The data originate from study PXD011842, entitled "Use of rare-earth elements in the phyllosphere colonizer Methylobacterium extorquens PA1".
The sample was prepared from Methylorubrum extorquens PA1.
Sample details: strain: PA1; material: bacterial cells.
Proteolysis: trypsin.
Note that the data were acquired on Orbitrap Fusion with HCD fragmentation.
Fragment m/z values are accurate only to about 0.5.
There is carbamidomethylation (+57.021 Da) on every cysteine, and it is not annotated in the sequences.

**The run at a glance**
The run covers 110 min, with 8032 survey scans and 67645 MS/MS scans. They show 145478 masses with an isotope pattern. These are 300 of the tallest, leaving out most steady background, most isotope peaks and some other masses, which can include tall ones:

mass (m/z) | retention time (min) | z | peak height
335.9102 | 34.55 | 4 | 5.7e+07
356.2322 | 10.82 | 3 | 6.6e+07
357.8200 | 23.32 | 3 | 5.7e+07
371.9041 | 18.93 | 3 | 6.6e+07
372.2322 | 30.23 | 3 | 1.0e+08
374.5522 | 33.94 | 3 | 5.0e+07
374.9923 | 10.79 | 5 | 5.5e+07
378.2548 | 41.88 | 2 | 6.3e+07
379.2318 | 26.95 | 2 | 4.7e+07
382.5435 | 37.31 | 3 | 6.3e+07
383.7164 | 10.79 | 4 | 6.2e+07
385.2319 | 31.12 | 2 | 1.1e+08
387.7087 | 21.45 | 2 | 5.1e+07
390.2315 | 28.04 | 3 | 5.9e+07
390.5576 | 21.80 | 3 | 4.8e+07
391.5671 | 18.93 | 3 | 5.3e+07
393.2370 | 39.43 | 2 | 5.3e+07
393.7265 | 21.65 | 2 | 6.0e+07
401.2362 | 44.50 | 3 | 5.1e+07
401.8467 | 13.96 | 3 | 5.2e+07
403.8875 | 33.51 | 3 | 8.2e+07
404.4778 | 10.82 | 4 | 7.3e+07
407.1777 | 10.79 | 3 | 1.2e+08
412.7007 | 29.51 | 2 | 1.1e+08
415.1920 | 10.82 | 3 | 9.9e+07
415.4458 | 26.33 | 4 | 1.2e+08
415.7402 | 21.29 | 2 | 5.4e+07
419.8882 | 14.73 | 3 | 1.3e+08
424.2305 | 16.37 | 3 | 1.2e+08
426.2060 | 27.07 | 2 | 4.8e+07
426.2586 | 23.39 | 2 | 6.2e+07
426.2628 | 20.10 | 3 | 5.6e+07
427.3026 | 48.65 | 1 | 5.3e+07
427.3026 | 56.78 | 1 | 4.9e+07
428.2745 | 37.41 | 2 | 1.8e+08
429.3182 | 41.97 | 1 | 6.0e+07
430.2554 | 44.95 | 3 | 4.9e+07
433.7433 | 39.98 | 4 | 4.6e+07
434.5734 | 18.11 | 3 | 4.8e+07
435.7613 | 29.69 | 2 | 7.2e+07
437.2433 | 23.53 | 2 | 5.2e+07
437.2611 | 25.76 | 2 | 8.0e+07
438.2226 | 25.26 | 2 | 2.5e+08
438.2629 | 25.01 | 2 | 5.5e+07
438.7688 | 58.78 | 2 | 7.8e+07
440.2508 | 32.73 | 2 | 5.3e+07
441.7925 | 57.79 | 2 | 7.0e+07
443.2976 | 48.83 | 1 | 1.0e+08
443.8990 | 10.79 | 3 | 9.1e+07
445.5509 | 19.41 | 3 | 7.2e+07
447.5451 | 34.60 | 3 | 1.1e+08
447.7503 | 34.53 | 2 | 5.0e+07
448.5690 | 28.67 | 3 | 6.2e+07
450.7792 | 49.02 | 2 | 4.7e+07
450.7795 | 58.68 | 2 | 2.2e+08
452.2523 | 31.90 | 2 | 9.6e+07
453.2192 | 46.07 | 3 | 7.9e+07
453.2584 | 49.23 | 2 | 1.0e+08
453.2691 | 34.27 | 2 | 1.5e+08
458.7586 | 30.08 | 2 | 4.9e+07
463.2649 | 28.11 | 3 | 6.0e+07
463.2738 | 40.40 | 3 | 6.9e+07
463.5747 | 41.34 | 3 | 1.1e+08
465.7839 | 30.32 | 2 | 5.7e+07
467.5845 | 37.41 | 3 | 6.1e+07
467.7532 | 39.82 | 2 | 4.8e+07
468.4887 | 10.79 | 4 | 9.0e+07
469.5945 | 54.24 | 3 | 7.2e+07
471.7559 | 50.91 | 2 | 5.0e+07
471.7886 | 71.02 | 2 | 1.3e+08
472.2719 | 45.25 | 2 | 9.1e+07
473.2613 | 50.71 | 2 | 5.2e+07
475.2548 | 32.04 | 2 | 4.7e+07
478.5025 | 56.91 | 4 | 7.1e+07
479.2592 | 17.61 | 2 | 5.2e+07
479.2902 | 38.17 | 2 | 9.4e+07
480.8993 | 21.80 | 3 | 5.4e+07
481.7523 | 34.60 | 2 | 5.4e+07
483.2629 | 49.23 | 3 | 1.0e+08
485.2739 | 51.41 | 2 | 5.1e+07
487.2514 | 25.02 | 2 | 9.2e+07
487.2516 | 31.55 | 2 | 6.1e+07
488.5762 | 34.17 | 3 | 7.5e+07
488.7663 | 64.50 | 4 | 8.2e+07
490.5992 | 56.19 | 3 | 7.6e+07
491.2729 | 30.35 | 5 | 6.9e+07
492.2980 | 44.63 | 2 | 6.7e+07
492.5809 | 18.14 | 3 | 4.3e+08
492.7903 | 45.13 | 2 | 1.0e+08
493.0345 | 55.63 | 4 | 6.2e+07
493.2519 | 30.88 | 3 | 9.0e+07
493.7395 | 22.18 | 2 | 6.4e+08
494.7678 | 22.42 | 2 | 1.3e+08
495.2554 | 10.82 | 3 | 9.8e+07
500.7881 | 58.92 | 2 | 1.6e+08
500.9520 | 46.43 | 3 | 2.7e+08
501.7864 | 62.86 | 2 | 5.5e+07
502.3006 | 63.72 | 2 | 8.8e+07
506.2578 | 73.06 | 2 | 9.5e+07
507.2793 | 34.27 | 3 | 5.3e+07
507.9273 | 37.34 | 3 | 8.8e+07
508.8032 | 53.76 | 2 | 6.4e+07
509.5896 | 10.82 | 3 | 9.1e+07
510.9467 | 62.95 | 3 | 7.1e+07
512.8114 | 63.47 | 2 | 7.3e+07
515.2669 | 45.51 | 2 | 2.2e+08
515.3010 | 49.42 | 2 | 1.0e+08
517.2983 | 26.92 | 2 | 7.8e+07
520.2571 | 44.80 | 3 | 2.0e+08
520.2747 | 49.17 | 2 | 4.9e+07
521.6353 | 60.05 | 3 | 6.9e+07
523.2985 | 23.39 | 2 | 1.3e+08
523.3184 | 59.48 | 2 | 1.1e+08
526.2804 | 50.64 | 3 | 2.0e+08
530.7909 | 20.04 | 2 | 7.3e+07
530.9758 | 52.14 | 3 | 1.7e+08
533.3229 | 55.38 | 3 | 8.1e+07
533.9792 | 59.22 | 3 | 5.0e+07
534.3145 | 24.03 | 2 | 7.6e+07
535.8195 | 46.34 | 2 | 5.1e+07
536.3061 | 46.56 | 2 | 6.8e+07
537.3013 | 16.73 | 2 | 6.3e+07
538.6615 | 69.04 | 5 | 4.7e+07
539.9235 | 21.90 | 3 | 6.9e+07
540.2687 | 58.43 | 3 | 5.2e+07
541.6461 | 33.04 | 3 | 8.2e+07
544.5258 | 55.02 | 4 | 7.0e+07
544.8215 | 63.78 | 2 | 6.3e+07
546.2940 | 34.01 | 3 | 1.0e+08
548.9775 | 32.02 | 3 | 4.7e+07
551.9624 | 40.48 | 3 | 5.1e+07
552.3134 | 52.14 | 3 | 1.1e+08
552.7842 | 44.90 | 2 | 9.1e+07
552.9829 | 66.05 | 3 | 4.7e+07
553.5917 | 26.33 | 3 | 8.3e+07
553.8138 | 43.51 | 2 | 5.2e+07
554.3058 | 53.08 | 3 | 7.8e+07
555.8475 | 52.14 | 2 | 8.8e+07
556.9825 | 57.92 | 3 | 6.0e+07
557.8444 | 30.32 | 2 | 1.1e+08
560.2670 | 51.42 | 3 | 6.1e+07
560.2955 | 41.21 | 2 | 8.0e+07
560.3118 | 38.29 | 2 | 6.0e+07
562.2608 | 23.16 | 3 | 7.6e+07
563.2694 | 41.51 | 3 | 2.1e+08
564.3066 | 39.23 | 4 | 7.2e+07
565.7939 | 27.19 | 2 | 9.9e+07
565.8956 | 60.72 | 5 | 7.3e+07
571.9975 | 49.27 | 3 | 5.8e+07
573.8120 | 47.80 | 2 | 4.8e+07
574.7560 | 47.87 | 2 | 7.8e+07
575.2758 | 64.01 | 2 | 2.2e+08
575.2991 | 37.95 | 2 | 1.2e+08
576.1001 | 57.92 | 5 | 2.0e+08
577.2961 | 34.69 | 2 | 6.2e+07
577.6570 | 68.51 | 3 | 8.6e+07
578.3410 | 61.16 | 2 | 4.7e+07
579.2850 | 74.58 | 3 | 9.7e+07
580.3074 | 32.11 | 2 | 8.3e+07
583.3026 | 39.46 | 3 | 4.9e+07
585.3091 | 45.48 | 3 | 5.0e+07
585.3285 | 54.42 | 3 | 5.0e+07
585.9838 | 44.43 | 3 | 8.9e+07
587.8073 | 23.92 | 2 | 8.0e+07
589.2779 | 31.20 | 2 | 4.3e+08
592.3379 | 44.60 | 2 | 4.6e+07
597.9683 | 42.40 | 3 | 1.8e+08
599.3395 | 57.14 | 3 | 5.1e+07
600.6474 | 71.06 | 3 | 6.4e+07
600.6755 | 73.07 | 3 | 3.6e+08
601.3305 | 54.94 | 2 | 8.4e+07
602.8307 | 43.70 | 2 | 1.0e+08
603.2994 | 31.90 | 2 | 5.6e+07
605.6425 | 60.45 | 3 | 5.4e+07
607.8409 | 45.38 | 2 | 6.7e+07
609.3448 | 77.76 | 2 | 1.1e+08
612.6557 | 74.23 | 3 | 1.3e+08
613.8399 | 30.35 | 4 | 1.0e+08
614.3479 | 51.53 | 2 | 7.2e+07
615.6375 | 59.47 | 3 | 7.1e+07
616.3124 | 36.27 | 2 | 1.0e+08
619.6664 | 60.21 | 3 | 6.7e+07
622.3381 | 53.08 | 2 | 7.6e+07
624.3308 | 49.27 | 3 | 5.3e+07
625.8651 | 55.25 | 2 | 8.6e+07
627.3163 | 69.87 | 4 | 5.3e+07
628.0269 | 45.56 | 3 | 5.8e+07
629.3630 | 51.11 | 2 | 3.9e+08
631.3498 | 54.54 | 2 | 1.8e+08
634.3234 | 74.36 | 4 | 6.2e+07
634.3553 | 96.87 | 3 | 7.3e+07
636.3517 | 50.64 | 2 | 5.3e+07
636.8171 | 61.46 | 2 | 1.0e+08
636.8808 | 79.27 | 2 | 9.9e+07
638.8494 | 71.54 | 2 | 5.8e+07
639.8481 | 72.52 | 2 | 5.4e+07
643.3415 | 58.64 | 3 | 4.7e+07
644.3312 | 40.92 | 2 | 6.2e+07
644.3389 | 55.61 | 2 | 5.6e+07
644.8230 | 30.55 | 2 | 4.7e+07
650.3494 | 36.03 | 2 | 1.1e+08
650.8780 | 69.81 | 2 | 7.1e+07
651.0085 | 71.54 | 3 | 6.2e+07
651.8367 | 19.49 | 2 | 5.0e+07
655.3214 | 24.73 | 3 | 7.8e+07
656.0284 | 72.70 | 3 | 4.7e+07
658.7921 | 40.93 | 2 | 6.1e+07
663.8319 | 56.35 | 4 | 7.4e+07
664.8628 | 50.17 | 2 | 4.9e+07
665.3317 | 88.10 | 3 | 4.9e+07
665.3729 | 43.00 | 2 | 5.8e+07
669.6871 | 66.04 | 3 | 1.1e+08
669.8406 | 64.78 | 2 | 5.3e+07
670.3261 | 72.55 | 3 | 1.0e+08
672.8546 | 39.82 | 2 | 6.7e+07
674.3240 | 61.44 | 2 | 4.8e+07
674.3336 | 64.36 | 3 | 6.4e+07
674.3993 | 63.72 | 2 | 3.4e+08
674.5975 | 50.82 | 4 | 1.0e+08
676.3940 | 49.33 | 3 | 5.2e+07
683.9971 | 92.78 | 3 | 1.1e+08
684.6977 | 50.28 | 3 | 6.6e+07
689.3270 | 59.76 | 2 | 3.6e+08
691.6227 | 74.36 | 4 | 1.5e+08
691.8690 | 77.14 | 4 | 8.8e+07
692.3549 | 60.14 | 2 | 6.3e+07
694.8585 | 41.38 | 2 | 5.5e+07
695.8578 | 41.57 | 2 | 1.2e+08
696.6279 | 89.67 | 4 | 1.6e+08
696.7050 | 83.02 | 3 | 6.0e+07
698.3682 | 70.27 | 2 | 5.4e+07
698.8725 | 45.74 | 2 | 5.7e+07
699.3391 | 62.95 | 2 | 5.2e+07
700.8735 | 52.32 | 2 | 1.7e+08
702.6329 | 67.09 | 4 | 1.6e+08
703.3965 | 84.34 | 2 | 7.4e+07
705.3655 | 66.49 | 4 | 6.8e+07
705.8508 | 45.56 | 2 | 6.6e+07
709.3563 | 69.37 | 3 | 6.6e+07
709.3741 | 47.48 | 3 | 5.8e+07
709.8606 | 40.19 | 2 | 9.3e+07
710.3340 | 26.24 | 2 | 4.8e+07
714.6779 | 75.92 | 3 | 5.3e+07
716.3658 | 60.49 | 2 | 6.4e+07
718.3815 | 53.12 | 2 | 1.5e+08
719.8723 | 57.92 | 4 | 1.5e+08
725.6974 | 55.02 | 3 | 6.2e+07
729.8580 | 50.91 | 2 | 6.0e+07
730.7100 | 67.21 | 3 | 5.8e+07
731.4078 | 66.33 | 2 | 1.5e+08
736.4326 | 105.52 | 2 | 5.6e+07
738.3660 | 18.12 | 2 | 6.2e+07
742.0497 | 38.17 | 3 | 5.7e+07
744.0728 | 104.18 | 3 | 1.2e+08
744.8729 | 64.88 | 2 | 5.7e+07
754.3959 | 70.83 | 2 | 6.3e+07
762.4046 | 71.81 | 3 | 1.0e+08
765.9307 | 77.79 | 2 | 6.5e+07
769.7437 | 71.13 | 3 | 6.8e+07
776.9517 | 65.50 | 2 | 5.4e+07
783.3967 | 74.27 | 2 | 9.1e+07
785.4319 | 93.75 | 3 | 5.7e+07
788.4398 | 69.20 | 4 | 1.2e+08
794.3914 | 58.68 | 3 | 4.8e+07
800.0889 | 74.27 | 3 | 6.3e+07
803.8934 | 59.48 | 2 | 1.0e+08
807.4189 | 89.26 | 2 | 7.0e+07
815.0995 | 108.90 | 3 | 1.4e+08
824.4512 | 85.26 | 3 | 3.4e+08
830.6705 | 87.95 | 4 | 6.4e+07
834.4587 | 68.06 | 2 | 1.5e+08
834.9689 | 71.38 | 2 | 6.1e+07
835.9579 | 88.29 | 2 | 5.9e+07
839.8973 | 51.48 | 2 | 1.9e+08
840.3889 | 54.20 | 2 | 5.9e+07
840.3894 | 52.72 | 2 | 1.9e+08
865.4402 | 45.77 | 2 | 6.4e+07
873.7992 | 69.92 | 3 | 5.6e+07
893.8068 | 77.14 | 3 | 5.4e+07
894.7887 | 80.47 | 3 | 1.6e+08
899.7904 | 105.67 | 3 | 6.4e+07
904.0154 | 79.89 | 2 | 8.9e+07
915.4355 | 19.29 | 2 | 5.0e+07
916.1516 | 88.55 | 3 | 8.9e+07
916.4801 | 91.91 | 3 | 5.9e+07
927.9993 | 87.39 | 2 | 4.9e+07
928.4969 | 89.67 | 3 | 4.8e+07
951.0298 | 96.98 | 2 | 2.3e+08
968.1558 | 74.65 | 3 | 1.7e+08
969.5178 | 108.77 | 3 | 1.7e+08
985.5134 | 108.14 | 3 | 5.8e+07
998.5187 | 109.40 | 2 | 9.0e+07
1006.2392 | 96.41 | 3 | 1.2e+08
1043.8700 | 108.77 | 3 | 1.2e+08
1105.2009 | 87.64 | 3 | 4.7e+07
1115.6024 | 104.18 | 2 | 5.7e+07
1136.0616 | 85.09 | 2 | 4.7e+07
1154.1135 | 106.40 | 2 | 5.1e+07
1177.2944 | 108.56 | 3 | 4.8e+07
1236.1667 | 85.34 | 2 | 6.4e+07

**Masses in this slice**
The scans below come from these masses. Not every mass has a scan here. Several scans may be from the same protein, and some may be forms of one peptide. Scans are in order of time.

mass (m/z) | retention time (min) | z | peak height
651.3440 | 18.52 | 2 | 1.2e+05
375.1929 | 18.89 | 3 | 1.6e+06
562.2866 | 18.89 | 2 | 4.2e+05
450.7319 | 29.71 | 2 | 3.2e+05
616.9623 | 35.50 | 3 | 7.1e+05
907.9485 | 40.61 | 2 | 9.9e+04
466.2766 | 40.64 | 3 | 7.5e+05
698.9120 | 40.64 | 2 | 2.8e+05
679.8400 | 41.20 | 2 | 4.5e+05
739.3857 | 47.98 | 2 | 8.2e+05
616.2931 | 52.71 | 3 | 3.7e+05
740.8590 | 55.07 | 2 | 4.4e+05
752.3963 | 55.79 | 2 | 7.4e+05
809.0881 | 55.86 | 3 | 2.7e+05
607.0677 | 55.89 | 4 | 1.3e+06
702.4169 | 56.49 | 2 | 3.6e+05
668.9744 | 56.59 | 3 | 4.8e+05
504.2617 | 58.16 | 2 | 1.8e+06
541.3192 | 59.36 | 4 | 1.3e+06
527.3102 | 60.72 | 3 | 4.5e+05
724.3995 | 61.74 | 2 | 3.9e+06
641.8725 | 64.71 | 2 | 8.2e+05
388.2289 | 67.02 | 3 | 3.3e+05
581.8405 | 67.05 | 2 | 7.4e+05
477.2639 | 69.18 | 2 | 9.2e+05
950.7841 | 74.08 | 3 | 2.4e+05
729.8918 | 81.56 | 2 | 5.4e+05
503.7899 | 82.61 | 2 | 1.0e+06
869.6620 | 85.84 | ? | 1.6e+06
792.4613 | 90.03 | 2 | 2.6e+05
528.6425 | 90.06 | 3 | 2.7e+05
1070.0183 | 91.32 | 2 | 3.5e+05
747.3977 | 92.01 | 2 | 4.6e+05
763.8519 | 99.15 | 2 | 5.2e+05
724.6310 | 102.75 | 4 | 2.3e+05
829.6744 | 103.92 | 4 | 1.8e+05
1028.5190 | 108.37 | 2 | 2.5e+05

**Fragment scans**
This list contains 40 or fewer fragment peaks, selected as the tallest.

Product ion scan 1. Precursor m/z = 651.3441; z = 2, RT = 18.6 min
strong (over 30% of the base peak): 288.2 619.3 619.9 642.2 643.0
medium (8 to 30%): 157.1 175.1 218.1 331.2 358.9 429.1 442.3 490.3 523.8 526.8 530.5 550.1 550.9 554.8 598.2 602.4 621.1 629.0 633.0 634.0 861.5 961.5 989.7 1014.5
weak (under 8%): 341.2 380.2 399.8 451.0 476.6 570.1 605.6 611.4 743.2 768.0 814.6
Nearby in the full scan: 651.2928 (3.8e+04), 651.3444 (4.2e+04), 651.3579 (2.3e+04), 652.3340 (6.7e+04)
Best hit: ALREETQGELR, 0.90
Protein: Putrescine transporter, ATP-binding component of ABC transporter (potG, A0A2N9AKS9, Methylorubrum extorquens)
Fragment assignments: parent-H2O^2 = 642.2, y2 = 288.2, b9 = 1014.5, y1 = 175.1, a2 or y1-H2O = 157.1, a4 = 442.3, y5 = 602.4, y8 = 961.5, b3 = 341.2, y7-H2O = 814.6

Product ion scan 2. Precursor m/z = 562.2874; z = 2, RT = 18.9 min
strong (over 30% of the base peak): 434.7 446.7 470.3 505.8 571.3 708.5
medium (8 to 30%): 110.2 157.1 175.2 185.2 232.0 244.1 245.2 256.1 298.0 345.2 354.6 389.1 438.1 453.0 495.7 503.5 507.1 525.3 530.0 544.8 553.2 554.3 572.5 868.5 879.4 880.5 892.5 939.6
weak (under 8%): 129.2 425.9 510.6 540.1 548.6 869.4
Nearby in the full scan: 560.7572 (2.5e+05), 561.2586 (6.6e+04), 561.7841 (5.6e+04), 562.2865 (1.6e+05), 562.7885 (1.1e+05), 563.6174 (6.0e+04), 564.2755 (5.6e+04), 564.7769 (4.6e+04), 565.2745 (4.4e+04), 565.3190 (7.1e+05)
Best hit: LAACHPEGLR, 0.99
Protein: Putative glycosyl transferase (TK0001_4369, A0A1P8QW98, Methylorubrum extorquens)
Fragment assignments: y5 = 571.3, y9^2 = 505.8, y8^2 = 470.3, y7^2 = 434.7, y6 = 708.5, b2 = 185.2, a2 or y1-H2O = 157.1, y8 = 939.6, y1 = 175.2, y5 13C = 572.5, H immonium = 110.2, y7 = 868.5, y3 = 345.2, a5 = 525.3, b3 = 256.1, y7 13C = 869.4, y7-H2O^2 = 425.9

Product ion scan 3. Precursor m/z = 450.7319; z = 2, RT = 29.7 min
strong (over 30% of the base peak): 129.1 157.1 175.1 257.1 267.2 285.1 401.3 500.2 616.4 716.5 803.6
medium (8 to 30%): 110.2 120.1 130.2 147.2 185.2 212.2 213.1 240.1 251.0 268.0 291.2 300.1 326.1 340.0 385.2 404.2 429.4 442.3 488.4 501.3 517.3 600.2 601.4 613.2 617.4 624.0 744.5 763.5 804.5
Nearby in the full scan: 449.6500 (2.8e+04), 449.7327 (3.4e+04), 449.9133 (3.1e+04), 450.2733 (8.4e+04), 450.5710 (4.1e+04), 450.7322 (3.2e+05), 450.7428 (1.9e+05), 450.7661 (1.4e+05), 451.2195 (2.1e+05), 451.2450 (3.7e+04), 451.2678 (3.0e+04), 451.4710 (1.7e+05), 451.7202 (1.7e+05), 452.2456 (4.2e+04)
Best hit: HFPDLSGK, 0.98
Protein: Lysine--tRNA ligase (lysS, A0A2N9AQG4, Methylorubrum extorquens)
Fragment assignments: b2 = 285.1, y6 = 616.4, a2 = 257.1, b2-H2O = 267.2, y1-H2O = 129.1, y3 = 291.2, y4 = 404.2, y7 = 763.5, y6 13C = 617.4, F immonium = 120.1, y1 = 147.2

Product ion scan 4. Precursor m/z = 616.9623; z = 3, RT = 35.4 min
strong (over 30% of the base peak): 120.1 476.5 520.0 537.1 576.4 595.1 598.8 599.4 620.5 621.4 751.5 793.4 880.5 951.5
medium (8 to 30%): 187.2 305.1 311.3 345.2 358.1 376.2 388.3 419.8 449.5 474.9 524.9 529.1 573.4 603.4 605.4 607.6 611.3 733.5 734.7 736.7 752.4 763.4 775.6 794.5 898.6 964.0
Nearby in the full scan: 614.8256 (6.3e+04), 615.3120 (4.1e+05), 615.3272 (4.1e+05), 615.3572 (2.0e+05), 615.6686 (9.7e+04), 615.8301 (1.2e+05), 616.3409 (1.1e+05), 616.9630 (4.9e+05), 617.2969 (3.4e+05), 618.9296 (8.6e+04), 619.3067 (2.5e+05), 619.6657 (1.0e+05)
Best hit: QGHDVTLFASGDSQTSAK, 0.99
Protein: Putative glycosyl transferase (TK0001_4369, A0A1P8QW98, Methylorubrum extorquens)
Fragment assignments: F immonium = 120.1, y9 = 880.5, b7 = 751.5, y10^2 = 476.5, b10-H2O^2 = 520.0, y8 = 793.4, y6 = 621.4, y10 = 951.5, b8 = 898.6, y3 or b3-H2O = 305.1, y6-H2O = 603.4, b7-H2O = 733.5, b7 13C = 752.4, b7^2 = 376.2, y8 13C = 794.5, y4-H2O = 388.3, b10^2 = 529.1, parent-H2O^3 = 611.3

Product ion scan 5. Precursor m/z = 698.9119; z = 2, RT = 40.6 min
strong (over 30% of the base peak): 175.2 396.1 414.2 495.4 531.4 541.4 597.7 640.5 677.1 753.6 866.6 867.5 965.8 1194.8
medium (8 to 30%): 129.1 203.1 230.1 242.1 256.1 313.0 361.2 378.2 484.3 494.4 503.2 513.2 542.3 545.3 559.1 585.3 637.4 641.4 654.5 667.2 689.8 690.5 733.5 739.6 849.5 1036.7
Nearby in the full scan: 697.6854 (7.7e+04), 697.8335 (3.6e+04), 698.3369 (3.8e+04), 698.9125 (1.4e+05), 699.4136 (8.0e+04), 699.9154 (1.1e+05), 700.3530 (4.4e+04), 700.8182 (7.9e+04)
Best hit: TTGTAVILVGHVTK, 0.99
Protein: DNA repair protein RadA (radA, A0AAX3WEV8, Methylorubrum extorquens)
Fragment assignments: y8 = 866.6, y7 = 753.6, y5 = 541.4, y9 = 965.8, b5-H2O = 414.2, y12 = 1194.8, b6 = 531.4, y6 = 640.5, a2 = 175.2, y8 13C = 867.5, y10 = 1036.7, b2 = 203.1, b4 = 361.2, parent-H2O^2 = 689.8, b3-H2O = 242.1, y5 13C = 542.3, y4 = 484.3, b6-H2O = 513.2, y2-H2O = 230.1, y1-H2O = 129.1

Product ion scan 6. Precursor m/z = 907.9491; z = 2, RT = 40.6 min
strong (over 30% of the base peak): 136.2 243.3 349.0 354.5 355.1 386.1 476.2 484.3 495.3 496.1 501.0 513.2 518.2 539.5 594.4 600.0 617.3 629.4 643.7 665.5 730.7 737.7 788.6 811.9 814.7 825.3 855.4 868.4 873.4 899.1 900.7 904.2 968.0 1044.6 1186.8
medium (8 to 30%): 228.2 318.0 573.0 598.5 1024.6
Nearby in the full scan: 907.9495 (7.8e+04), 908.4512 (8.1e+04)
Best hit: QNEGTVAADQALVDQQK, 0.90
Protein: RND efflux transporter, MFP subunit (TK0001_3372, A0A1P8QU75, Methylorubrum extorquens)
Fragment assignments: y11 = 1186.8, parent-H2O^2 = 899.1, y4 = 518.2, y9 = 1044.6, b5-NH3 = 513.2, b3-NH3 = 355.1, y5 = 617.3, b6 = 629.4, y12^2 = 643.7, b2 = 243.3

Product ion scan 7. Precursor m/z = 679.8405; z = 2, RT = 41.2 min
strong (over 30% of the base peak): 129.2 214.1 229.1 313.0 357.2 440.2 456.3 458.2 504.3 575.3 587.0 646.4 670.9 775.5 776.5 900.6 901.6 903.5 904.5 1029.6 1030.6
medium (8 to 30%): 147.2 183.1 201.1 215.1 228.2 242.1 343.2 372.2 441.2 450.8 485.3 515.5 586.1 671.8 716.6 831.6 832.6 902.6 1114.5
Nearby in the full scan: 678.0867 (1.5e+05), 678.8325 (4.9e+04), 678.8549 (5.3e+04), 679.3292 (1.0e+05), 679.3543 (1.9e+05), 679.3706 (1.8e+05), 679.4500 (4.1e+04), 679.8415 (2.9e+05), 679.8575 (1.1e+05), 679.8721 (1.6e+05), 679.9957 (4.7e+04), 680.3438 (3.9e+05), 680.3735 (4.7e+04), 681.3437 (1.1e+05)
Best hit: LDAGVQEAAPMTR, 0.99
Protein: Heme exporter protein C (ccmC, A0AAX3WB07, Methylorubrum extorquens)
Fragment assignments: y4 = 504.3, y8 = 903.5, y7 = 775.5, y6 = 646.4, y5 = 575.3, parent-H2O^2 = 670.9, b2 = 229.1, b5 = 456.3, b4 = 357.2, y8 13C = 904.5, a2 = 201.1

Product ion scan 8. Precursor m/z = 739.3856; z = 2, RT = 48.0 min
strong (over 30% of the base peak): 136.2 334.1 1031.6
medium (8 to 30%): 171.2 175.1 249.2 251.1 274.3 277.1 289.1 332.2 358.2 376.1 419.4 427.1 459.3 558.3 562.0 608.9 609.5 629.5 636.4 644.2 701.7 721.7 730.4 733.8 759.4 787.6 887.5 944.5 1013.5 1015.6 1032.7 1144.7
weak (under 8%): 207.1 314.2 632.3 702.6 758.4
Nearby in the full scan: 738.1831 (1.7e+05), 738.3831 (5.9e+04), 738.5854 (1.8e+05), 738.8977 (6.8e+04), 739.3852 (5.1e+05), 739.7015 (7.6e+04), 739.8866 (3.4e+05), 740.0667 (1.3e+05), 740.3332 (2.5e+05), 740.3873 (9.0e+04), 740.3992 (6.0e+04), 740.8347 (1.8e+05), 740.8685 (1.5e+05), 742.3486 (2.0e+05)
Best hit: VAYISGEEAVGQVR, 0.99
Protein: DNA repair protein RadA (radA, A0AAX3WEV8, Methylorubrum extorquens)
Fragment assignments: y10 = 1031.6, b3 = 334.1, Y immonium = 136.2, y9 = 944.5, y4 = 459.3, y10 13C = 1032.7, y5 = 558.3, y6 = 629.5, y8 = 887.5, b2 = 171.2, y10-H2O = 1013.5, a4 = 419.4, y2 = 274.3, parent-H2O^2 = 730.4, y11 = 1144.7, y1 = 175.1, y7 = 758.4

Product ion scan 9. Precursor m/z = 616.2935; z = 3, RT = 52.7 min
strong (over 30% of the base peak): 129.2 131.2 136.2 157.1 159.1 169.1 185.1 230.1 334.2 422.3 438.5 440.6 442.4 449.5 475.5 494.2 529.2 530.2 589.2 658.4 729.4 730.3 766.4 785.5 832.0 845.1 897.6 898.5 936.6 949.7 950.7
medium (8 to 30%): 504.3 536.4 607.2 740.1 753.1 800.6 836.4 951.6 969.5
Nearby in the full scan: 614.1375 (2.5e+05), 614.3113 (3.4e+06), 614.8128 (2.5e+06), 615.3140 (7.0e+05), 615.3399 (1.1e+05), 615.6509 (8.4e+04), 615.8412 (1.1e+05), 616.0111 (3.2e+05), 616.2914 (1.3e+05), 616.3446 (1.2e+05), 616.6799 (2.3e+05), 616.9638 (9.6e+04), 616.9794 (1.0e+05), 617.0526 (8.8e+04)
Best hit: SATECYKAGIFDDTLR, 0.90
Protein: Lysine--tRNA ligase (lysS, A0A2N9AQG4, Methylorubrum extorquens)
Fragment assignments: y14^2 = 845.1, y6 = 766.4, b2 = 159.1, y1-H2O = 157.1, Y immonium = 136.2, y8 = 936.6, y4 = 504.3

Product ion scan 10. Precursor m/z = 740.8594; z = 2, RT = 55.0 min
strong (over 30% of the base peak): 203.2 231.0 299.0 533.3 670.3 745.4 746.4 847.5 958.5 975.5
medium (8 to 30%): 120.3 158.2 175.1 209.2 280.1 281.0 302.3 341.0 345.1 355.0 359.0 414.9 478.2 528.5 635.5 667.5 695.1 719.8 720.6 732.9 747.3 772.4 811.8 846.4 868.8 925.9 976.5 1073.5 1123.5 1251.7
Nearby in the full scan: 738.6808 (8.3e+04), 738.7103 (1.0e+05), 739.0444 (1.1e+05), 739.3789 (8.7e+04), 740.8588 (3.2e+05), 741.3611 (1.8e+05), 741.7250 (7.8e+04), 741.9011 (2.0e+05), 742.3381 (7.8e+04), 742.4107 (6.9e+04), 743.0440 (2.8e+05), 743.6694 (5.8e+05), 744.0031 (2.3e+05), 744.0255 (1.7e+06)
Best hit: MVAGFETPDSGTIR, 0.99
Protein: Putrescine transporter, ATP-binding component of ABC transporter (potG, A0A2N9AKS9, Methylorubrum extorquens)
Fragment assignments: y7 = 745.4, a2 = 203.2, y7 13C = 746.4, b2 = 231.0, y9 = 975.5, y5 = 533.3, b4 = 359.0, y8 = 846.4, b3 = 302.3, b6 = 635.5, y9 13C = 976.5, y8-H2O^2 = 414.9, F immonium = 120.3, y1-NH3 = 158.2, y1 = 175.1, b4-H2O = 341.0, a5 = 478.2

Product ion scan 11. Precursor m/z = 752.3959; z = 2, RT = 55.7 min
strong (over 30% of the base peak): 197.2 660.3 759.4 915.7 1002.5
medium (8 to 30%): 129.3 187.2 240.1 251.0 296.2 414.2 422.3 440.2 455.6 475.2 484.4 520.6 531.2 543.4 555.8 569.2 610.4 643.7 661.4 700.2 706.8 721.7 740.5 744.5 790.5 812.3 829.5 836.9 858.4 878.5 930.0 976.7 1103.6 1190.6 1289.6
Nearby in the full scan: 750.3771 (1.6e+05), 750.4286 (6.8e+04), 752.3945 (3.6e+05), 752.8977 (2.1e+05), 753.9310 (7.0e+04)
Best hit: ITVSTSGVVPQMER, 0.99
Protein: Dual-specificity RNA methyltransferase RlmN (rlmN, A9W383, Methylorubrum extorquens)
Fragment assignments: y5 = 660.3, y8 = 915.7, y9 = 1002.5, b2-H2O = 197.2, y6 = 759.4, y11 = 1190.6, b3-H2O = 296.2, y7 = 858.4, y12 = 1289.6, y10 = 1103.6, y5 13C = 661.4, y10-H2O^2 = 543.4, b5-H2O = 484.4, a2 = 187.2

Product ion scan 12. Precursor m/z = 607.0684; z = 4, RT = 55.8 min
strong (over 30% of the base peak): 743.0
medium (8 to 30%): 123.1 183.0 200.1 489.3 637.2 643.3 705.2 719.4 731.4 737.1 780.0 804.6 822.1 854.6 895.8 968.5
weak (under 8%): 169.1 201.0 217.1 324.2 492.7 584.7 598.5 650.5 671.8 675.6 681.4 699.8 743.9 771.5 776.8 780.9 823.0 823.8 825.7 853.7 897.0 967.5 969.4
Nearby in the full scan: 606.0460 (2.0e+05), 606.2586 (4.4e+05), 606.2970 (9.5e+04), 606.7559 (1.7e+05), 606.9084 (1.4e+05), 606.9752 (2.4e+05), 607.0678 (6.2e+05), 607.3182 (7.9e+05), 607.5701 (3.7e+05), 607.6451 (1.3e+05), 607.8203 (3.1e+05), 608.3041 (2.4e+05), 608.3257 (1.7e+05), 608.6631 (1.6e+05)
Best hit: AQLADHFTLERPEVVTEQVSR, 0.99
Protein: Dual-specificity RNA methyltransferase RlmN (rlmN, A9W383, Methylorubrum extorquens)
Fragment assignments: y19^3 = 743.0, y14^2 = 822.1, y15^2 or b16-H2O^2 = 895.8, y16^3 = 643.3, b2 = 200.1, b2-NH3 = 183.0, y4 = 489.3, y18^3 = 705.2, b14^2 = 804.6, y6 = 719.4, y13^2 = 771.5, y11^2 = 650.5

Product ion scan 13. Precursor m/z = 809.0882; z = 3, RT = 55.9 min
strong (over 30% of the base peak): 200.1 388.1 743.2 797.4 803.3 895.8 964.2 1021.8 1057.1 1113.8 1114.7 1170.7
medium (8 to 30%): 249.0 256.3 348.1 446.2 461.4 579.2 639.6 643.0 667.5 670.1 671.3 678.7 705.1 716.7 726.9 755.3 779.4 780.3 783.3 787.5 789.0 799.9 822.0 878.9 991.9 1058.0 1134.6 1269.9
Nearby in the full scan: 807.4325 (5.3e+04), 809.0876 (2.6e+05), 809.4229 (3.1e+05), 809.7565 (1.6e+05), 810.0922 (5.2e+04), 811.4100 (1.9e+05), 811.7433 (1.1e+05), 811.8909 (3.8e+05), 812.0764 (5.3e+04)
Same neutral mass as scan 12, in a different charge state and at about the same time. Shared peaks include that scan's b2, y14^2, y16^3, y18^3 and y19^3.
Best hit: AQLADHFTLERPEVVTEQVSR, 0.90
Protein: Dual-specificity RNA methyltransferase RlmN (rlmN, A9W383, Methylorubrum extorquens)
Fragment assignments: y16^2 = 964.2, y18^2 = 1057.1, y19^2 = 1113.8, y17^2 = 1021.8, y19^3 = 743.2, y15^2 = 895.8, parent-H2O^3 = 803.3, b2 = 200.1, y14^2 = 822.0, y18^3 = 705.1, b13^2 or a7 = 755.3, b7 = 783.3, y16^3 = 643.0

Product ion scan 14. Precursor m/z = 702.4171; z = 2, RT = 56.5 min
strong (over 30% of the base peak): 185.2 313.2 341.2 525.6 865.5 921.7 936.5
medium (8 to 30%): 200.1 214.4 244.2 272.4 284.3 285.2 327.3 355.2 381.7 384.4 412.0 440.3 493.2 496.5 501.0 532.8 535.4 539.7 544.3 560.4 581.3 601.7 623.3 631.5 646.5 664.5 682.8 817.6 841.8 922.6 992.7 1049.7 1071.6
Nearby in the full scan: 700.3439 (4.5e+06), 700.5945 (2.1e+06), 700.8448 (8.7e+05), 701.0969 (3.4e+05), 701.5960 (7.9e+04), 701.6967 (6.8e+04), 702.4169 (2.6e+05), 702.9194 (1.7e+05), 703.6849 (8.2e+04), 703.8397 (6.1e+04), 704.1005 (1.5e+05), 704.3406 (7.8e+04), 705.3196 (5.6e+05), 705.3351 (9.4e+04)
Best hit: IAQVAPLAEAVPPK, 0.99
Protein: Putative glycosyl transferase (TK0001_4369, A0A1P8QW98, Methylorubrum extorquens)
Fragment assignments: y3 = 341.2, b3 = 313.2, y9 = 921.7, b2 = 185.2, b4 = 412.0, y10 = 992.7, y2 = 244.2, a4 = 384.4, y4 = 440.3, y9 13C = 922.6, y5-H2O = 493.2, y6-NH3 = 623.3

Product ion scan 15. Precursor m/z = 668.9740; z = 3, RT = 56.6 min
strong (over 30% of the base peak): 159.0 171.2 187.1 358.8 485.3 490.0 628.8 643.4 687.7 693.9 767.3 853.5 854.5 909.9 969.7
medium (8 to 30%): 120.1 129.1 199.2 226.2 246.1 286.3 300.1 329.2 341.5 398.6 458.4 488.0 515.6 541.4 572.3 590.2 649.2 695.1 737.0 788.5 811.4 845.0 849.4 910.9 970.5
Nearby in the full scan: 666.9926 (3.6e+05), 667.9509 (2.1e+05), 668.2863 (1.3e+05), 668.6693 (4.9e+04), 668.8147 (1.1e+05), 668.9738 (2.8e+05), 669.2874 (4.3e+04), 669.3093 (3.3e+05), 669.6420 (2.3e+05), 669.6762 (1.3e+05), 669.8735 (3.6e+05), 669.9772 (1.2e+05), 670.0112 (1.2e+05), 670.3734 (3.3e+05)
Best hit: DALGDFTGQMPGKDGGEPGR, 0.99
Protein: Dual-specificity RNA methyltransferase RlmN (rlmN, A9W383, Methylorubrum extorquens)
Fragment assignments: y17^2 = 853.5, y13^2 = 643.4, a2 = 159.0, y10^2 = 485.3, b2 = 187.1, y14^2 = 693.9, y15^2 = 767.3, y18^2 = 909.9, b15-H2O^2 = 737.0, y3 = 329.2, y6 = 572.3, F immonium = 120.1, b3 = 300.1

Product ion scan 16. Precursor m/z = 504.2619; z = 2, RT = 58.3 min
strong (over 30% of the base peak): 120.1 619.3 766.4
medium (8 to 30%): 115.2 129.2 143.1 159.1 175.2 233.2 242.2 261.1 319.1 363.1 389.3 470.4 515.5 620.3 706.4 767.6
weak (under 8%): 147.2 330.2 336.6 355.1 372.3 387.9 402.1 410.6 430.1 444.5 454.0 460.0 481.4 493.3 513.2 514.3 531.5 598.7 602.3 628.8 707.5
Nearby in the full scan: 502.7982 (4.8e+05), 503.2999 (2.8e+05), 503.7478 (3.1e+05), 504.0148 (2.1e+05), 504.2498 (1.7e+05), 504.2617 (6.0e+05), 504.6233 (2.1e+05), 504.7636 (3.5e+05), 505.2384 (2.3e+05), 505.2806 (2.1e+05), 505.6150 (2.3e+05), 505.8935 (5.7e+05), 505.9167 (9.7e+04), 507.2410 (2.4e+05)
Best hit: AGIFDDTLR, 0.99
Protein: Lysine--tRNA ligase (lysS, A0A2N9AQG4, Methylorubrum extorquens)
Fragment assignments: y6 = 766.4, y5 or b6 = 619.3, F immonium = 120.1, y3 = 389.3, b3 = 242.2, y1 = 175.2, y6 13C = 767.6, b2 = 129.2, y5-NH3 = 602.3

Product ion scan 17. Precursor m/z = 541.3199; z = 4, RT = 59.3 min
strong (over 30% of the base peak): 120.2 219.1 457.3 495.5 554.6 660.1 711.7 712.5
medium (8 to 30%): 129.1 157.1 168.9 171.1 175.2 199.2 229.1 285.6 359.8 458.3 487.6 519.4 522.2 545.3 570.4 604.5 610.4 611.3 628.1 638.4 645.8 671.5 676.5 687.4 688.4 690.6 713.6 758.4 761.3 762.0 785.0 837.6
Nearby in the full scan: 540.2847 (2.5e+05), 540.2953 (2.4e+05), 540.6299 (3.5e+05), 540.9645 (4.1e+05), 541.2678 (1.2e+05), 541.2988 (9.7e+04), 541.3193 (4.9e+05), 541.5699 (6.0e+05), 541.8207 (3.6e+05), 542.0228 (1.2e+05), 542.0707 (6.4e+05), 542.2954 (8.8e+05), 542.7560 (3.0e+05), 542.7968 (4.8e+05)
Best hit: ALPAIEKAPEVTALSTLPGRK, 0.99
Protein: Dual-specificity RNA methyltransferase RlmN (rlmN, A9W383, Methylorubrum extorquens)
Fragment assignments: y4 = 457.3, y19^3 = 660.1, a2 = 157.1, y4 13C = 458.3, b12^2 = 611.3, y10^2 = 522.2, y15^2 = 785.0, y1-H2O = 129.1, y5 = 570.4, y7 = 758.4, y6 = 671.5

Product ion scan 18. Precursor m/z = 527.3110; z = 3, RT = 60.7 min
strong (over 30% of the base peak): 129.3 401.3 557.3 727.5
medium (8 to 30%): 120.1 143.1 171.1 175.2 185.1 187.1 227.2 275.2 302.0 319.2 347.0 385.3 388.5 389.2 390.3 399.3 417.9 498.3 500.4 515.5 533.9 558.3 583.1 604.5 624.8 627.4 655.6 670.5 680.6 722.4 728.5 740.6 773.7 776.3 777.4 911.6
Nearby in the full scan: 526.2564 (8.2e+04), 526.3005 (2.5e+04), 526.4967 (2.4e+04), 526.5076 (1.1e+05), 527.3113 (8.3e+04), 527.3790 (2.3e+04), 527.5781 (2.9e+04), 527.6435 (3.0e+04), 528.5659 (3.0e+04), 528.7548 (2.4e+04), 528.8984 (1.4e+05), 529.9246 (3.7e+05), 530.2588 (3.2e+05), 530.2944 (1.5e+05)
Best hit: EGLKQALIGIGVPER, 0.99
Protein: Dual-specificity RNA methyltransferase RlmN (rlmN, A9W383, Methylorubrum extorquens)
Fragment assignments: y5 = 557.3, y7 = 727.5, y3 = 401.3, b6 = 627.4, b7 = 740.6, y1 = 175.2, y5 13C = 558.3, y4 = 500.4, y7 13C = 728.5, b2 = 187.1, y6 = 670.5

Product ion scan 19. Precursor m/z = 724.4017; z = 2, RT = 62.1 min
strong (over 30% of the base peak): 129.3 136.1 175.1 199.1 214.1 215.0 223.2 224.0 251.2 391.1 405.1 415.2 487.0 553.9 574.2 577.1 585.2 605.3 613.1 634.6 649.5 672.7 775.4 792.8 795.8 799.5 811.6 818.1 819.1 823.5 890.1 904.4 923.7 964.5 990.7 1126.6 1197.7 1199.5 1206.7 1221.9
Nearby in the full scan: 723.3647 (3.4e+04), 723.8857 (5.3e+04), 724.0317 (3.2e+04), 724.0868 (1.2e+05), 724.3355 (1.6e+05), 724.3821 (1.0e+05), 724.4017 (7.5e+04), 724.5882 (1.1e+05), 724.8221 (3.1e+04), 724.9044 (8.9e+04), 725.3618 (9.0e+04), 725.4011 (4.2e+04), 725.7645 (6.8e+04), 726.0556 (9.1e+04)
Best hit: HIADLVAGIASGAPR, 0.90
Protein: DNA repair protein RadA (radA, A0AAX3WEV8, Methylorubrum extorquens)
Fragment assignments: y13 = 1197.7, y12 = 1126.6, y1 = 175.1, a2 = 223.2, b6 = 649.5, y9 = 799.5, b2 = 251.2

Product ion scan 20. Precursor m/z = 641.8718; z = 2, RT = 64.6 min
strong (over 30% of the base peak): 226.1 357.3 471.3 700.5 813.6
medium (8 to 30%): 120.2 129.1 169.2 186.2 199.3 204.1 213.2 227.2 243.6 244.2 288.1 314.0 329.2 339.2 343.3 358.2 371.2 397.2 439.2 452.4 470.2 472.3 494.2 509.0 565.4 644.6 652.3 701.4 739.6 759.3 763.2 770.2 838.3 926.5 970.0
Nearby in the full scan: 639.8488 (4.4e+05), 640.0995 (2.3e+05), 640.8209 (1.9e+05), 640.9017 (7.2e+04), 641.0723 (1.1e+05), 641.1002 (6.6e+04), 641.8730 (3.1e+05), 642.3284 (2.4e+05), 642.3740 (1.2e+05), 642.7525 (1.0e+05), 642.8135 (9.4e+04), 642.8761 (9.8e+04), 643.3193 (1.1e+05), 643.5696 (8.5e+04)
Best hit: GSVILLGGDPGIGK, 0.90
Protein: DNA repair protein RadA (radA, A0AAX3WEV8, Methylorubrum extorquens)
Fragment assignments: y5 = 471.3, y8 = 700.5, y9 = 813.6, b4 = 357.3, b3-H2O = 226.1, b5-H2O = 452.4, b5 = 470.2, y2 = 204.1, a4 = 329.2, b6-H2O = 565.4, b4-H2O = 339.2, y1-H2O = 129.1, y8 13C = 701.4, y10 = 926.5, y2-H2O = 186.2, b3 = 244.2, y5 13C = 472.3

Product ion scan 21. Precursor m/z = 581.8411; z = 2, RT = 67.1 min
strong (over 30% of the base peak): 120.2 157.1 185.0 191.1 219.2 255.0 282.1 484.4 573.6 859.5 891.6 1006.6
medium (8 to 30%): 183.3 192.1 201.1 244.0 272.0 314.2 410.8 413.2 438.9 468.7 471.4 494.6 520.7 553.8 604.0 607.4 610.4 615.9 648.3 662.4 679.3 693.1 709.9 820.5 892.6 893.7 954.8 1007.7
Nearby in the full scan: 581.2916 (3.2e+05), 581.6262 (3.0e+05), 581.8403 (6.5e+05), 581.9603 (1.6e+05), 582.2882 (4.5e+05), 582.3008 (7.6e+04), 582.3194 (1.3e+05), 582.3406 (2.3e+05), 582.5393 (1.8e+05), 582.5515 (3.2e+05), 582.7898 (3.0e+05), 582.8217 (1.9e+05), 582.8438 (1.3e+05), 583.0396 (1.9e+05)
Best hit: RLFFDVIPR, 0.99
Protein: Lysine--tRNA ligase (lysS, A0A2N9AQG4, Methylorubrum extorquens)
Fragment assignments: y4 = 484.4, y8 = 1006.6, y1-H2O = 157.1, F immonium = 120.2, b7 = 891.6, b5 = 679.3, b5-NH3 = 662.4, y8 13C = 1007.7, b7 13C = 892.6, y2 = 272.0

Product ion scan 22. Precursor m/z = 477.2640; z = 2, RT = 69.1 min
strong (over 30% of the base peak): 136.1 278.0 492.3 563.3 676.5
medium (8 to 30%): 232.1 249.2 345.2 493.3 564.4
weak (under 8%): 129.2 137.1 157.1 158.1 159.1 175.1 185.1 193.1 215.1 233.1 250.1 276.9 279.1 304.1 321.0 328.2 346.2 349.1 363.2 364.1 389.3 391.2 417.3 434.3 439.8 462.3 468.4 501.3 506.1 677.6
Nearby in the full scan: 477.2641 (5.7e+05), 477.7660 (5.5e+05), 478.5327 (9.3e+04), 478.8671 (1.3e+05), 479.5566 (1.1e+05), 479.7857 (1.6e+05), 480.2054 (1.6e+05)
Best hit: GGYLAFLGR, 0.99
Protein: Putative glycosyl transferase (TK0001_4369, A0A1P8QW98, Methylorubrum extorquens)
Fragment assignments: y5 = 563.3, Y immonium = 136.1, b3 = 278.0, y4 = 492.3, y6 = 676.5, y5 13C = 564.4, y3 = 345.2, y4 13C = 493.3, y2 = 232.1, a5 = 434.3, y6 13C = 677.6, y1 = 175.1, y3-NH3 = 328.2, a4 = 363.2, y2-NH3 = 215.1, b4 = 391.2, y1-NH3 = 158.1, y1-H2O = 157.1, b5 = 462.3

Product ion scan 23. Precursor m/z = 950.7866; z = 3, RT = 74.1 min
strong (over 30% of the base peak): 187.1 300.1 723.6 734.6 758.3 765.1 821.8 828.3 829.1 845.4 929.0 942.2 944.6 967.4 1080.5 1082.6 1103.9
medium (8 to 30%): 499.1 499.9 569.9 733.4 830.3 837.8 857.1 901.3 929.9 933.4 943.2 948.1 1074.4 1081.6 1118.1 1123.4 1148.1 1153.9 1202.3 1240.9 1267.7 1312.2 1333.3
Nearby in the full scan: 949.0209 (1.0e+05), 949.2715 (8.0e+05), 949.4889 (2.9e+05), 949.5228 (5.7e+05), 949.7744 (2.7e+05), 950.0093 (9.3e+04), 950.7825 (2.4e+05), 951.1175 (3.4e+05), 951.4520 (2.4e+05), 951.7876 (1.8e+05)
Best hit: MPAAGAFSPQYGELN[+0.9840]GSAHGPIHVAAMPA, 0.25; or MPAAGAFSPQYGELNGSAHGPIHVAAMPA as its M+1 isotope, 0.10
Protein: Putative glycosyl transferase (TK0001_4369, A0A1P8QW98, Methylorubrum extorquens), if the peptide is right
Fragment assignments for the first candidate: y2 = 187.1, b23^3 = 765.1, b3 = 300.1, y11-H2O = 1082.6, b19^2 = 944.6, b6 = 499.1, y28-H2O^3 = 901.3, y25^2 = 1240.9, b8 = 733.4

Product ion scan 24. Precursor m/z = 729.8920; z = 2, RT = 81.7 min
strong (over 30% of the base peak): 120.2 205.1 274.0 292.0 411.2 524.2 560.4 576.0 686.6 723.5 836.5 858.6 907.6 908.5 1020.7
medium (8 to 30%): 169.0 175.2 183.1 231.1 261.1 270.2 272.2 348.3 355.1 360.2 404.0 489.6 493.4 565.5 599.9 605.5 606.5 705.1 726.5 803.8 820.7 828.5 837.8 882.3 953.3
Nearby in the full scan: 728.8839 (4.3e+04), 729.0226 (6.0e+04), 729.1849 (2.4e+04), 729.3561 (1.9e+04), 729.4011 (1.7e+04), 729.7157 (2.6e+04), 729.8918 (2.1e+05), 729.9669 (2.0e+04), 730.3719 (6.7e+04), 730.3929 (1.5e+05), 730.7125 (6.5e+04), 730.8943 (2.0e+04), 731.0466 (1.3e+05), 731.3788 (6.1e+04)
Best hit: FGSFIALYGVAGTR, 0.99
Protein: Lysine--tRNA ligase (lysS, A0A2N9AQG4, Methylorubrum extorquens)
Fragment assignments: y9 = 907.6, y7 = 723.5, y6 = 560.4, b2 = 205.1, y8 = 836.5, y9 13C = 908.5, a4 = 411.2, y10 = 1020.7, y1 = 175.2, b6-H2O = 605.5

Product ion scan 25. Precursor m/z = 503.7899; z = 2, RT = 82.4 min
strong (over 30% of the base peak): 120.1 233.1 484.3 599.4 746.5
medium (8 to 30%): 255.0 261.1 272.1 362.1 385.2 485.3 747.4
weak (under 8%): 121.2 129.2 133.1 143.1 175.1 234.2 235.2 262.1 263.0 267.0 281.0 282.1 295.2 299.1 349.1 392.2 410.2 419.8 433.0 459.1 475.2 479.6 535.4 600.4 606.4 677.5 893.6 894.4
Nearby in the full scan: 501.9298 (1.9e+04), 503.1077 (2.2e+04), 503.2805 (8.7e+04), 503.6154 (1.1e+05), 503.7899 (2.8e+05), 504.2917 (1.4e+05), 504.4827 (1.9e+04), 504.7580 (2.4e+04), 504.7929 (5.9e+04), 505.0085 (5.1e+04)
Best hit: LFFDVIPR, 0.99
Protein: Lysine--tRNA ligase (lysS, A0A2N9AQG4, Methylorubrum extorquens)
Fragment assignments: a2 = 233.1, y6 = 746.5, F immonium = 120.1, y4 = 484.3, y5 = 599.4, b2 = 261.1, y6 13C = 747.4, y3 = 385.2, y2 = 272.1, y2-NH3 = 255.0, y4 13C = 485.3, y7 = 893.6, y5 13C = 600.4, y1 = 175.1, y7 13C = 894.4

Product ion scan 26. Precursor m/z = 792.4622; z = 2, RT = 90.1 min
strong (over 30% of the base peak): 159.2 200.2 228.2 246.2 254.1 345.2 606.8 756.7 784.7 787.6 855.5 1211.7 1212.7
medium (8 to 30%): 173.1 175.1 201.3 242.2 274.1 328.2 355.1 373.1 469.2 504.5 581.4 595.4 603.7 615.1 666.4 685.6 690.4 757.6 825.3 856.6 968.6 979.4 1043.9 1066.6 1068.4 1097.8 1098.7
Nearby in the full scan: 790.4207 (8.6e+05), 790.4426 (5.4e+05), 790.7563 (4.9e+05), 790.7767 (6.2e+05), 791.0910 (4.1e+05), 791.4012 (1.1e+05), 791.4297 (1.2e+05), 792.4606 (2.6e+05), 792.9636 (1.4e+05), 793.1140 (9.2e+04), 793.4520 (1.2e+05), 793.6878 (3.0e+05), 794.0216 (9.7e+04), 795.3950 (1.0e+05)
Best hit: NLSTAEIVAQLVVAR, 0.99
Protein: Dual-specificity RNA methyltransferase RlmN (rlmN, A9W383, Methylorubrum extorquens)
Fragment assignments: a2 = 200.2, y7 = 756.7, b2 = 228.2, y8 = 855.5, y3 = 345.2, y2 = 246.2, y8 13C = 856.6, y9 = 968.6, y6 = 685.6, y7 13C = 757.6, y10 = 1097.8, y1 = 175.1, y3-NH3 = 328.2, b5-H2O = 469.2

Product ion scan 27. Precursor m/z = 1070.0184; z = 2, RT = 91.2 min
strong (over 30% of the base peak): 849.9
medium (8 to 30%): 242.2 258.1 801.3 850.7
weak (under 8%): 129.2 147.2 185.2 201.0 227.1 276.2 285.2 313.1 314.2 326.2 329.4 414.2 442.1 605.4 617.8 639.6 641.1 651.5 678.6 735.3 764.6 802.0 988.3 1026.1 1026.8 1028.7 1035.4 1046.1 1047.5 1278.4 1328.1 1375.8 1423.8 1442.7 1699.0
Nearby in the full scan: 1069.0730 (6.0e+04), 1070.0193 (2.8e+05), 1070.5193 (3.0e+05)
Best hit: ALGAEPPEGFNYELFLDEK, 0.99
Protein: Lysine--tRNA ligase (lysS, A0A2N9AQG4, Methylorubrum extorquens)
Fragment assignments: y14^2 = 849.9, y13^2 = 801.3, y2-H2O = 258.1, b3 = 242.2, y2 = 276.2, y6 = 764.6, y1-H2O = 129.2, y5 = 651.5, a4 = 285.2, b4 = 313.1, a5 = 414.2, b13 = 1375.8, b5 = 442.1, b2 = 185.2, y1 = 147.2

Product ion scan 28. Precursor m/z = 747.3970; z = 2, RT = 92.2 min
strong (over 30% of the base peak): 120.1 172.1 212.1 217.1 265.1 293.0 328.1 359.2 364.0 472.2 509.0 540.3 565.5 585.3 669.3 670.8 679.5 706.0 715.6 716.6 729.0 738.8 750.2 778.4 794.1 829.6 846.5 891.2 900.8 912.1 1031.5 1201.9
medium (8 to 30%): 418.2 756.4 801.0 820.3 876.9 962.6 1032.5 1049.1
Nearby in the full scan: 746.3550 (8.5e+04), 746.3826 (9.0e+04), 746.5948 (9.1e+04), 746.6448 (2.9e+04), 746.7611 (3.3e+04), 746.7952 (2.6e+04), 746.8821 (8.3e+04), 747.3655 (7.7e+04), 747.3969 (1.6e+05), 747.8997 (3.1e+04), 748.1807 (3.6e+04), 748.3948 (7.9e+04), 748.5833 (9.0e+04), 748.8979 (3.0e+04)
Best hit: YEAVMAIMLPSLR, 0.99
Protein: Lysine--tRNA ligase (lysS, A0A2N9AQG4, Methylorubrum extorquens)
Fragment assignments: y6 = 716.6, b3 = 364.0, y5 = 585.3, y9 = 1031.5, b7 = 778.4, b2 = 293.0, y8 = 900.8, a2 = 265.1, y4 = 472.2, y11 = 1201.9, y7 = 829.6, y9 13C = 1032.5

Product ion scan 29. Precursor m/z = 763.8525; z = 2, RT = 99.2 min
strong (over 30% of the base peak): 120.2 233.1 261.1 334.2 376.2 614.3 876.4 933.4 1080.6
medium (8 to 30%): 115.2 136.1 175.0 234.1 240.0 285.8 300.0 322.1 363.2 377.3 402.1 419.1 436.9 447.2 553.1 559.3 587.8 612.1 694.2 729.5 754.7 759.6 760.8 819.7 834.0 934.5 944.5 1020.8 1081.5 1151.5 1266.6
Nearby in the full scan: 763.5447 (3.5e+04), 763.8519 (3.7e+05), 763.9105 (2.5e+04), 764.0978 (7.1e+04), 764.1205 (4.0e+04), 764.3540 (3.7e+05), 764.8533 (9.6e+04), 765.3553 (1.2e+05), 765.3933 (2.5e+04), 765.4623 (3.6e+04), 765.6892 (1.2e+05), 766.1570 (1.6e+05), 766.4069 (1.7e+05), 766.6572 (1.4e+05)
Best hit: FLDAFGFDYEFR, 0.99
Protein: Lysine--tRNA ligase (lysS, A0A2N9AQG4, Methylorubrum extorquens)
Fragment assignments: y7 = 933.4, b3 = 376.2, a2 = 233.1, y8 = 1080.6, y4 = 614.3, y6 = 876.4, b2 = 261.1, y2 = 322.1, y5 = 729.5, b4 = 447.2, y8 13C = 1081.5, y7 13C = 934.5, y1 = 175.0, y9 = 1151.5, parent-H2O^2 = 754.7, y10 = 1266.6, Y immonium = 136.1, b3 13C = 377.3

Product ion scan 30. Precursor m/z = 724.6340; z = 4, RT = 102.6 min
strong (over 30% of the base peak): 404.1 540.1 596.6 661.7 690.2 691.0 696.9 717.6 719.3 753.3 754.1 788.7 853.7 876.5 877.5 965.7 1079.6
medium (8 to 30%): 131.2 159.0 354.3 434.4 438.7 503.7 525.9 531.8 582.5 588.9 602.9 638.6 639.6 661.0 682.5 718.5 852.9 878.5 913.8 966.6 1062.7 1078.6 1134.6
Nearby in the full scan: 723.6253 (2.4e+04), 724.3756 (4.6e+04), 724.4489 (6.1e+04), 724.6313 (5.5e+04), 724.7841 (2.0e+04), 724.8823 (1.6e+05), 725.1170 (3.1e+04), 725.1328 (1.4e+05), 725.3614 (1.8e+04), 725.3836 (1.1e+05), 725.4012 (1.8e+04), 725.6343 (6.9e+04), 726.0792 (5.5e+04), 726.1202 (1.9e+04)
Best hit: SAPLRLDPDILEAAASAAAWPFEEARK, 0.99
Protein: Lysine--tRNA ligase (lysS, A0A2N9AQG4, Methylorubrum extorquens)
Fragment assignments: y7 = 876.5, y15^2 = 788.7, y14^2 = 753.3, b9 = 965.7, b11^2 = 596.6, b13^2 = 696.9, b10^2 = 540.1, y13^2 = 717.6, y7 13C = 877.5, y8^2 = 531.8, b6 or y11^2 = 638.6, y8 = 1062.7, b10 = 1078.6, b12^2 = 661.0, b9 13C = 966.6, y10^2 = 602.9, y16^2 = 852.9, a2 = 131.2, y7^2 = 438.7

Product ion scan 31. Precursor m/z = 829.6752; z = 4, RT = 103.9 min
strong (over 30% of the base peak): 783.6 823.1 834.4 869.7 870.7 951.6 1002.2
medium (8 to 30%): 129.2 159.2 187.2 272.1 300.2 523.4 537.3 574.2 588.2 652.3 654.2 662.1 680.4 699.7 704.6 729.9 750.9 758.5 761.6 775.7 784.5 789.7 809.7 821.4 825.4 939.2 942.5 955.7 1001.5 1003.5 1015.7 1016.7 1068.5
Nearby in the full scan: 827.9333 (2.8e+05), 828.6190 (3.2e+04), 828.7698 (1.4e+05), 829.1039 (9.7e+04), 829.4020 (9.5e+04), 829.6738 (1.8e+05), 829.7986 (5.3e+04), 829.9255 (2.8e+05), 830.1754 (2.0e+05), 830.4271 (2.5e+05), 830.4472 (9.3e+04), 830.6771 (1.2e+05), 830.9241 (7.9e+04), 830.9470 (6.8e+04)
Best hit: SKGNGLTIDEWLTYATPESLALFMYNKPR, 0.90
Protein: Lysine--tRNA ligase (lysS, A0A2N9AQG4, Methylorubrum extorquens)
Fragment assignments: y13^2 = 783.6, y14^2 = 834.4, y15^2 = 869.7, y17^2 = 1001.5, y2 = 272.1, W immonium = 159.2, y7 = 955.7, b10 = 1015.7, y8 = 1068.5, b10 13C = 1016.7

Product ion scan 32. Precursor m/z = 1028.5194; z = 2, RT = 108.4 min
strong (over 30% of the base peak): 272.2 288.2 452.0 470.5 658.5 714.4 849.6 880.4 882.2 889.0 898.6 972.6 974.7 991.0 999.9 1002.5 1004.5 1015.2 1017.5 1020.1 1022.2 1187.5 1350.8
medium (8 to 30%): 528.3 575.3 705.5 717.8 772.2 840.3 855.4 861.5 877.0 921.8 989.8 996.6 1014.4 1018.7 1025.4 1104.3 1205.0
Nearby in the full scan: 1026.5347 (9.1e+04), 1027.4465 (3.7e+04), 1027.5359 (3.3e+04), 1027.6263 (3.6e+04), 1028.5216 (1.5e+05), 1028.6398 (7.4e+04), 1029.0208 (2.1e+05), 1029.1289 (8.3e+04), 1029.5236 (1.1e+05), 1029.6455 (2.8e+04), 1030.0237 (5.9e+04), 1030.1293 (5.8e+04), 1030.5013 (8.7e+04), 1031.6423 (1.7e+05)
Best hit: TWFASIYNVLFGEAQGPR, 0.90
Protein: Lysine--tRNA ligase (lysS, A0A2N9AQG4, Methylorubrum extorquens)
Fragment assignments: y9 = 974.7, b2 = 288.2, y7 = 714.4, y2 = 272.2, y12 = 1350.8, y11 = 1187.5, y5 = 528.3, b5-H2O = 575.3, y8 = 861.5

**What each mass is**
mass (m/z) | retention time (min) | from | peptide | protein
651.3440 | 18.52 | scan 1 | ALREETQGELR | potG
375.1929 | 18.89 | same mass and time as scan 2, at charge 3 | LAACHPEGLR | Putative glycosyl transferase (A0A1P8QW98)
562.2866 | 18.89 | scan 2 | LAACHPEGLR | Putative glycosyl transferase (A0A1P8QW98)
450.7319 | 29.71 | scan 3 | HFPDLSGK | lysS
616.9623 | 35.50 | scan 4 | QGHDVTLFASGDSQTSAK | Putative glycosyl transferase (A0A1P8QW98)
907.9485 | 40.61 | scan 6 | QNEGTVAADQALVDQQK | RND efflux transporter, MFP subunit (A0A1P8QU75)
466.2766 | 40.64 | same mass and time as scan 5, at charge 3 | TTGTAVILVGHVTK | radA
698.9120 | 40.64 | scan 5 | TTGTAVILVGHVTK | radA
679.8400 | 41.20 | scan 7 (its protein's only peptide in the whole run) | LDAGVQEAAPMTR | ccmC (rests on one peptide)
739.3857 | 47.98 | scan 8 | VAYISGEEAVGQVR | radA
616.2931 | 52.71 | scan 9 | SATECYKAGIFDDTLR | lysS
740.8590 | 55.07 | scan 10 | MVAGFETPDSGTIR | potG
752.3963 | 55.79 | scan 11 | ITVSTSGVVPQMER | rlmN
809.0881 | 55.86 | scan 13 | AQLADHFTLERPEVVTEQVSR | rlmN
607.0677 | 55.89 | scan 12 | AQLADHFTLERPEVVTEQVSR | rlmN
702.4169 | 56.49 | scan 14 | IAQVAPLAEAVPPK | Putative glycosyl transferase (A0A1P8QW98)
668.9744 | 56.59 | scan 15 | DALGDFTGQMPGKDGGEPGR | rlmN
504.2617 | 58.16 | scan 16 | AGIFDDTLR | lysS
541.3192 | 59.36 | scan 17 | ALPAIEKAPEVTALSTLPGRK | rlmN
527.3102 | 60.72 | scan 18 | EGLKQALIGIGVPER | rlmN
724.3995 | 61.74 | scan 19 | HIADLVAGIASGAPR | radA
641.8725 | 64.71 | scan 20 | GSVILLGGDPGIGK | radA
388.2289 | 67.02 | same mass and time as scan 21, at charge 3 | RLFFDVIPR | lysS
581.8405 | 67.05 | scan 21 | RLFFDVIPR | lysS
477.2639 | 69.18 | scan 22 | GGYLAFLGR | Putative glycosyl transferase (A0A1P8QW98)
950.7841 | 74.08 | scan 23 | MPAAGAFSPQYGELN[+0.9840]GSAHGPIHVAAMPA (only a guess) | Putative glycosyl transferase (A0A1P8QW98), if the peptide is right
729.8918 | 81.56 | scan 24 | FGSFIALYGVAGTR | lysS
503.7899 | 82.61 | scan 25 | LFFDVIPR | lysS
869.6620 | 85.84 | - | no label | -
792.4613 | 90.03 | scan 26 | NLSTAEIVAQLVVAR | rlmN
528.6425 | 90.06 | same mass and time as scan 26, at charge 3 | NLSTAEIVAQLVVAR | rlmN
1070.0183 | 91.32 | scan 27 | ALGAEPPEGFNYELFLDEK | lysS
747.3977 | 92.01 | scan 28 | YEAVMAIMLPSLR | lysS
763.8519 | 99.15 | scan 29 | FLDAFGFDYEFR | lysS
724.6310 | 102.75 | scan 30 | SAPLRLDPDILEAAASAAAWPFEEARK | lysS
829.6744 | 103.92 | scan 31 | SKGNGLTIDEWLTYATPESLALFMYNKPR | lysS
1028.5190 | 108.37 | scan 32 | TWFASIYNVLFGEAQGPR | lysS

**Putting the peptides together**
- Scans 1 and 10: 2 peptides of Putrescine transporter, ATP-binding component of ABC transporter (potG, A0A2N9AKS9, Methylorubrum extorquens). These scans cover residues 56-69 and 175-185 of its 361 residues.
- Scans 2, 4, 14 and 22: 4 peptides of Putative glycosyl transferase (TK0001_4369, A0A1P8QW98, Methylorubrum extorquens). These scans cover residues 3-16, 35-62 and 172-180 of its 377 residues. Scan 23 may belong here too.
- Scans 3, 9, 16, 21, 24, 25, 27, 28, 29, 30, 31 and 32: 12 peptides of Lysine--tRNA ligase (lysS, A0A2N9AQG4, Methylorubrum extorquens). These scans cover residues 17-43, 153-180, 186-198, 292-310, 317-345, 349-357, 504-511 and 524-555 of its 582 residues.
- Scans 5, 8, 19 and 20: 4 peptides of DNA repair protein RadA (radA, A0AAX3WEV8, Methylorubrum extorquens). These scans cover residues 92-105, 123-136, 209-222 and 447-461 of its 476 residues.
- Scans 11, 12, 13, 15, 17, 18 and 26: 6 peptides of Dual-specificity RNA methyltransferase RlmN (rlmN, A9W383, Methylorubrum extorquens). These scans cover residues 15-35, 44-58, 91-111, 173-207 and 247-260 of its 425 residues.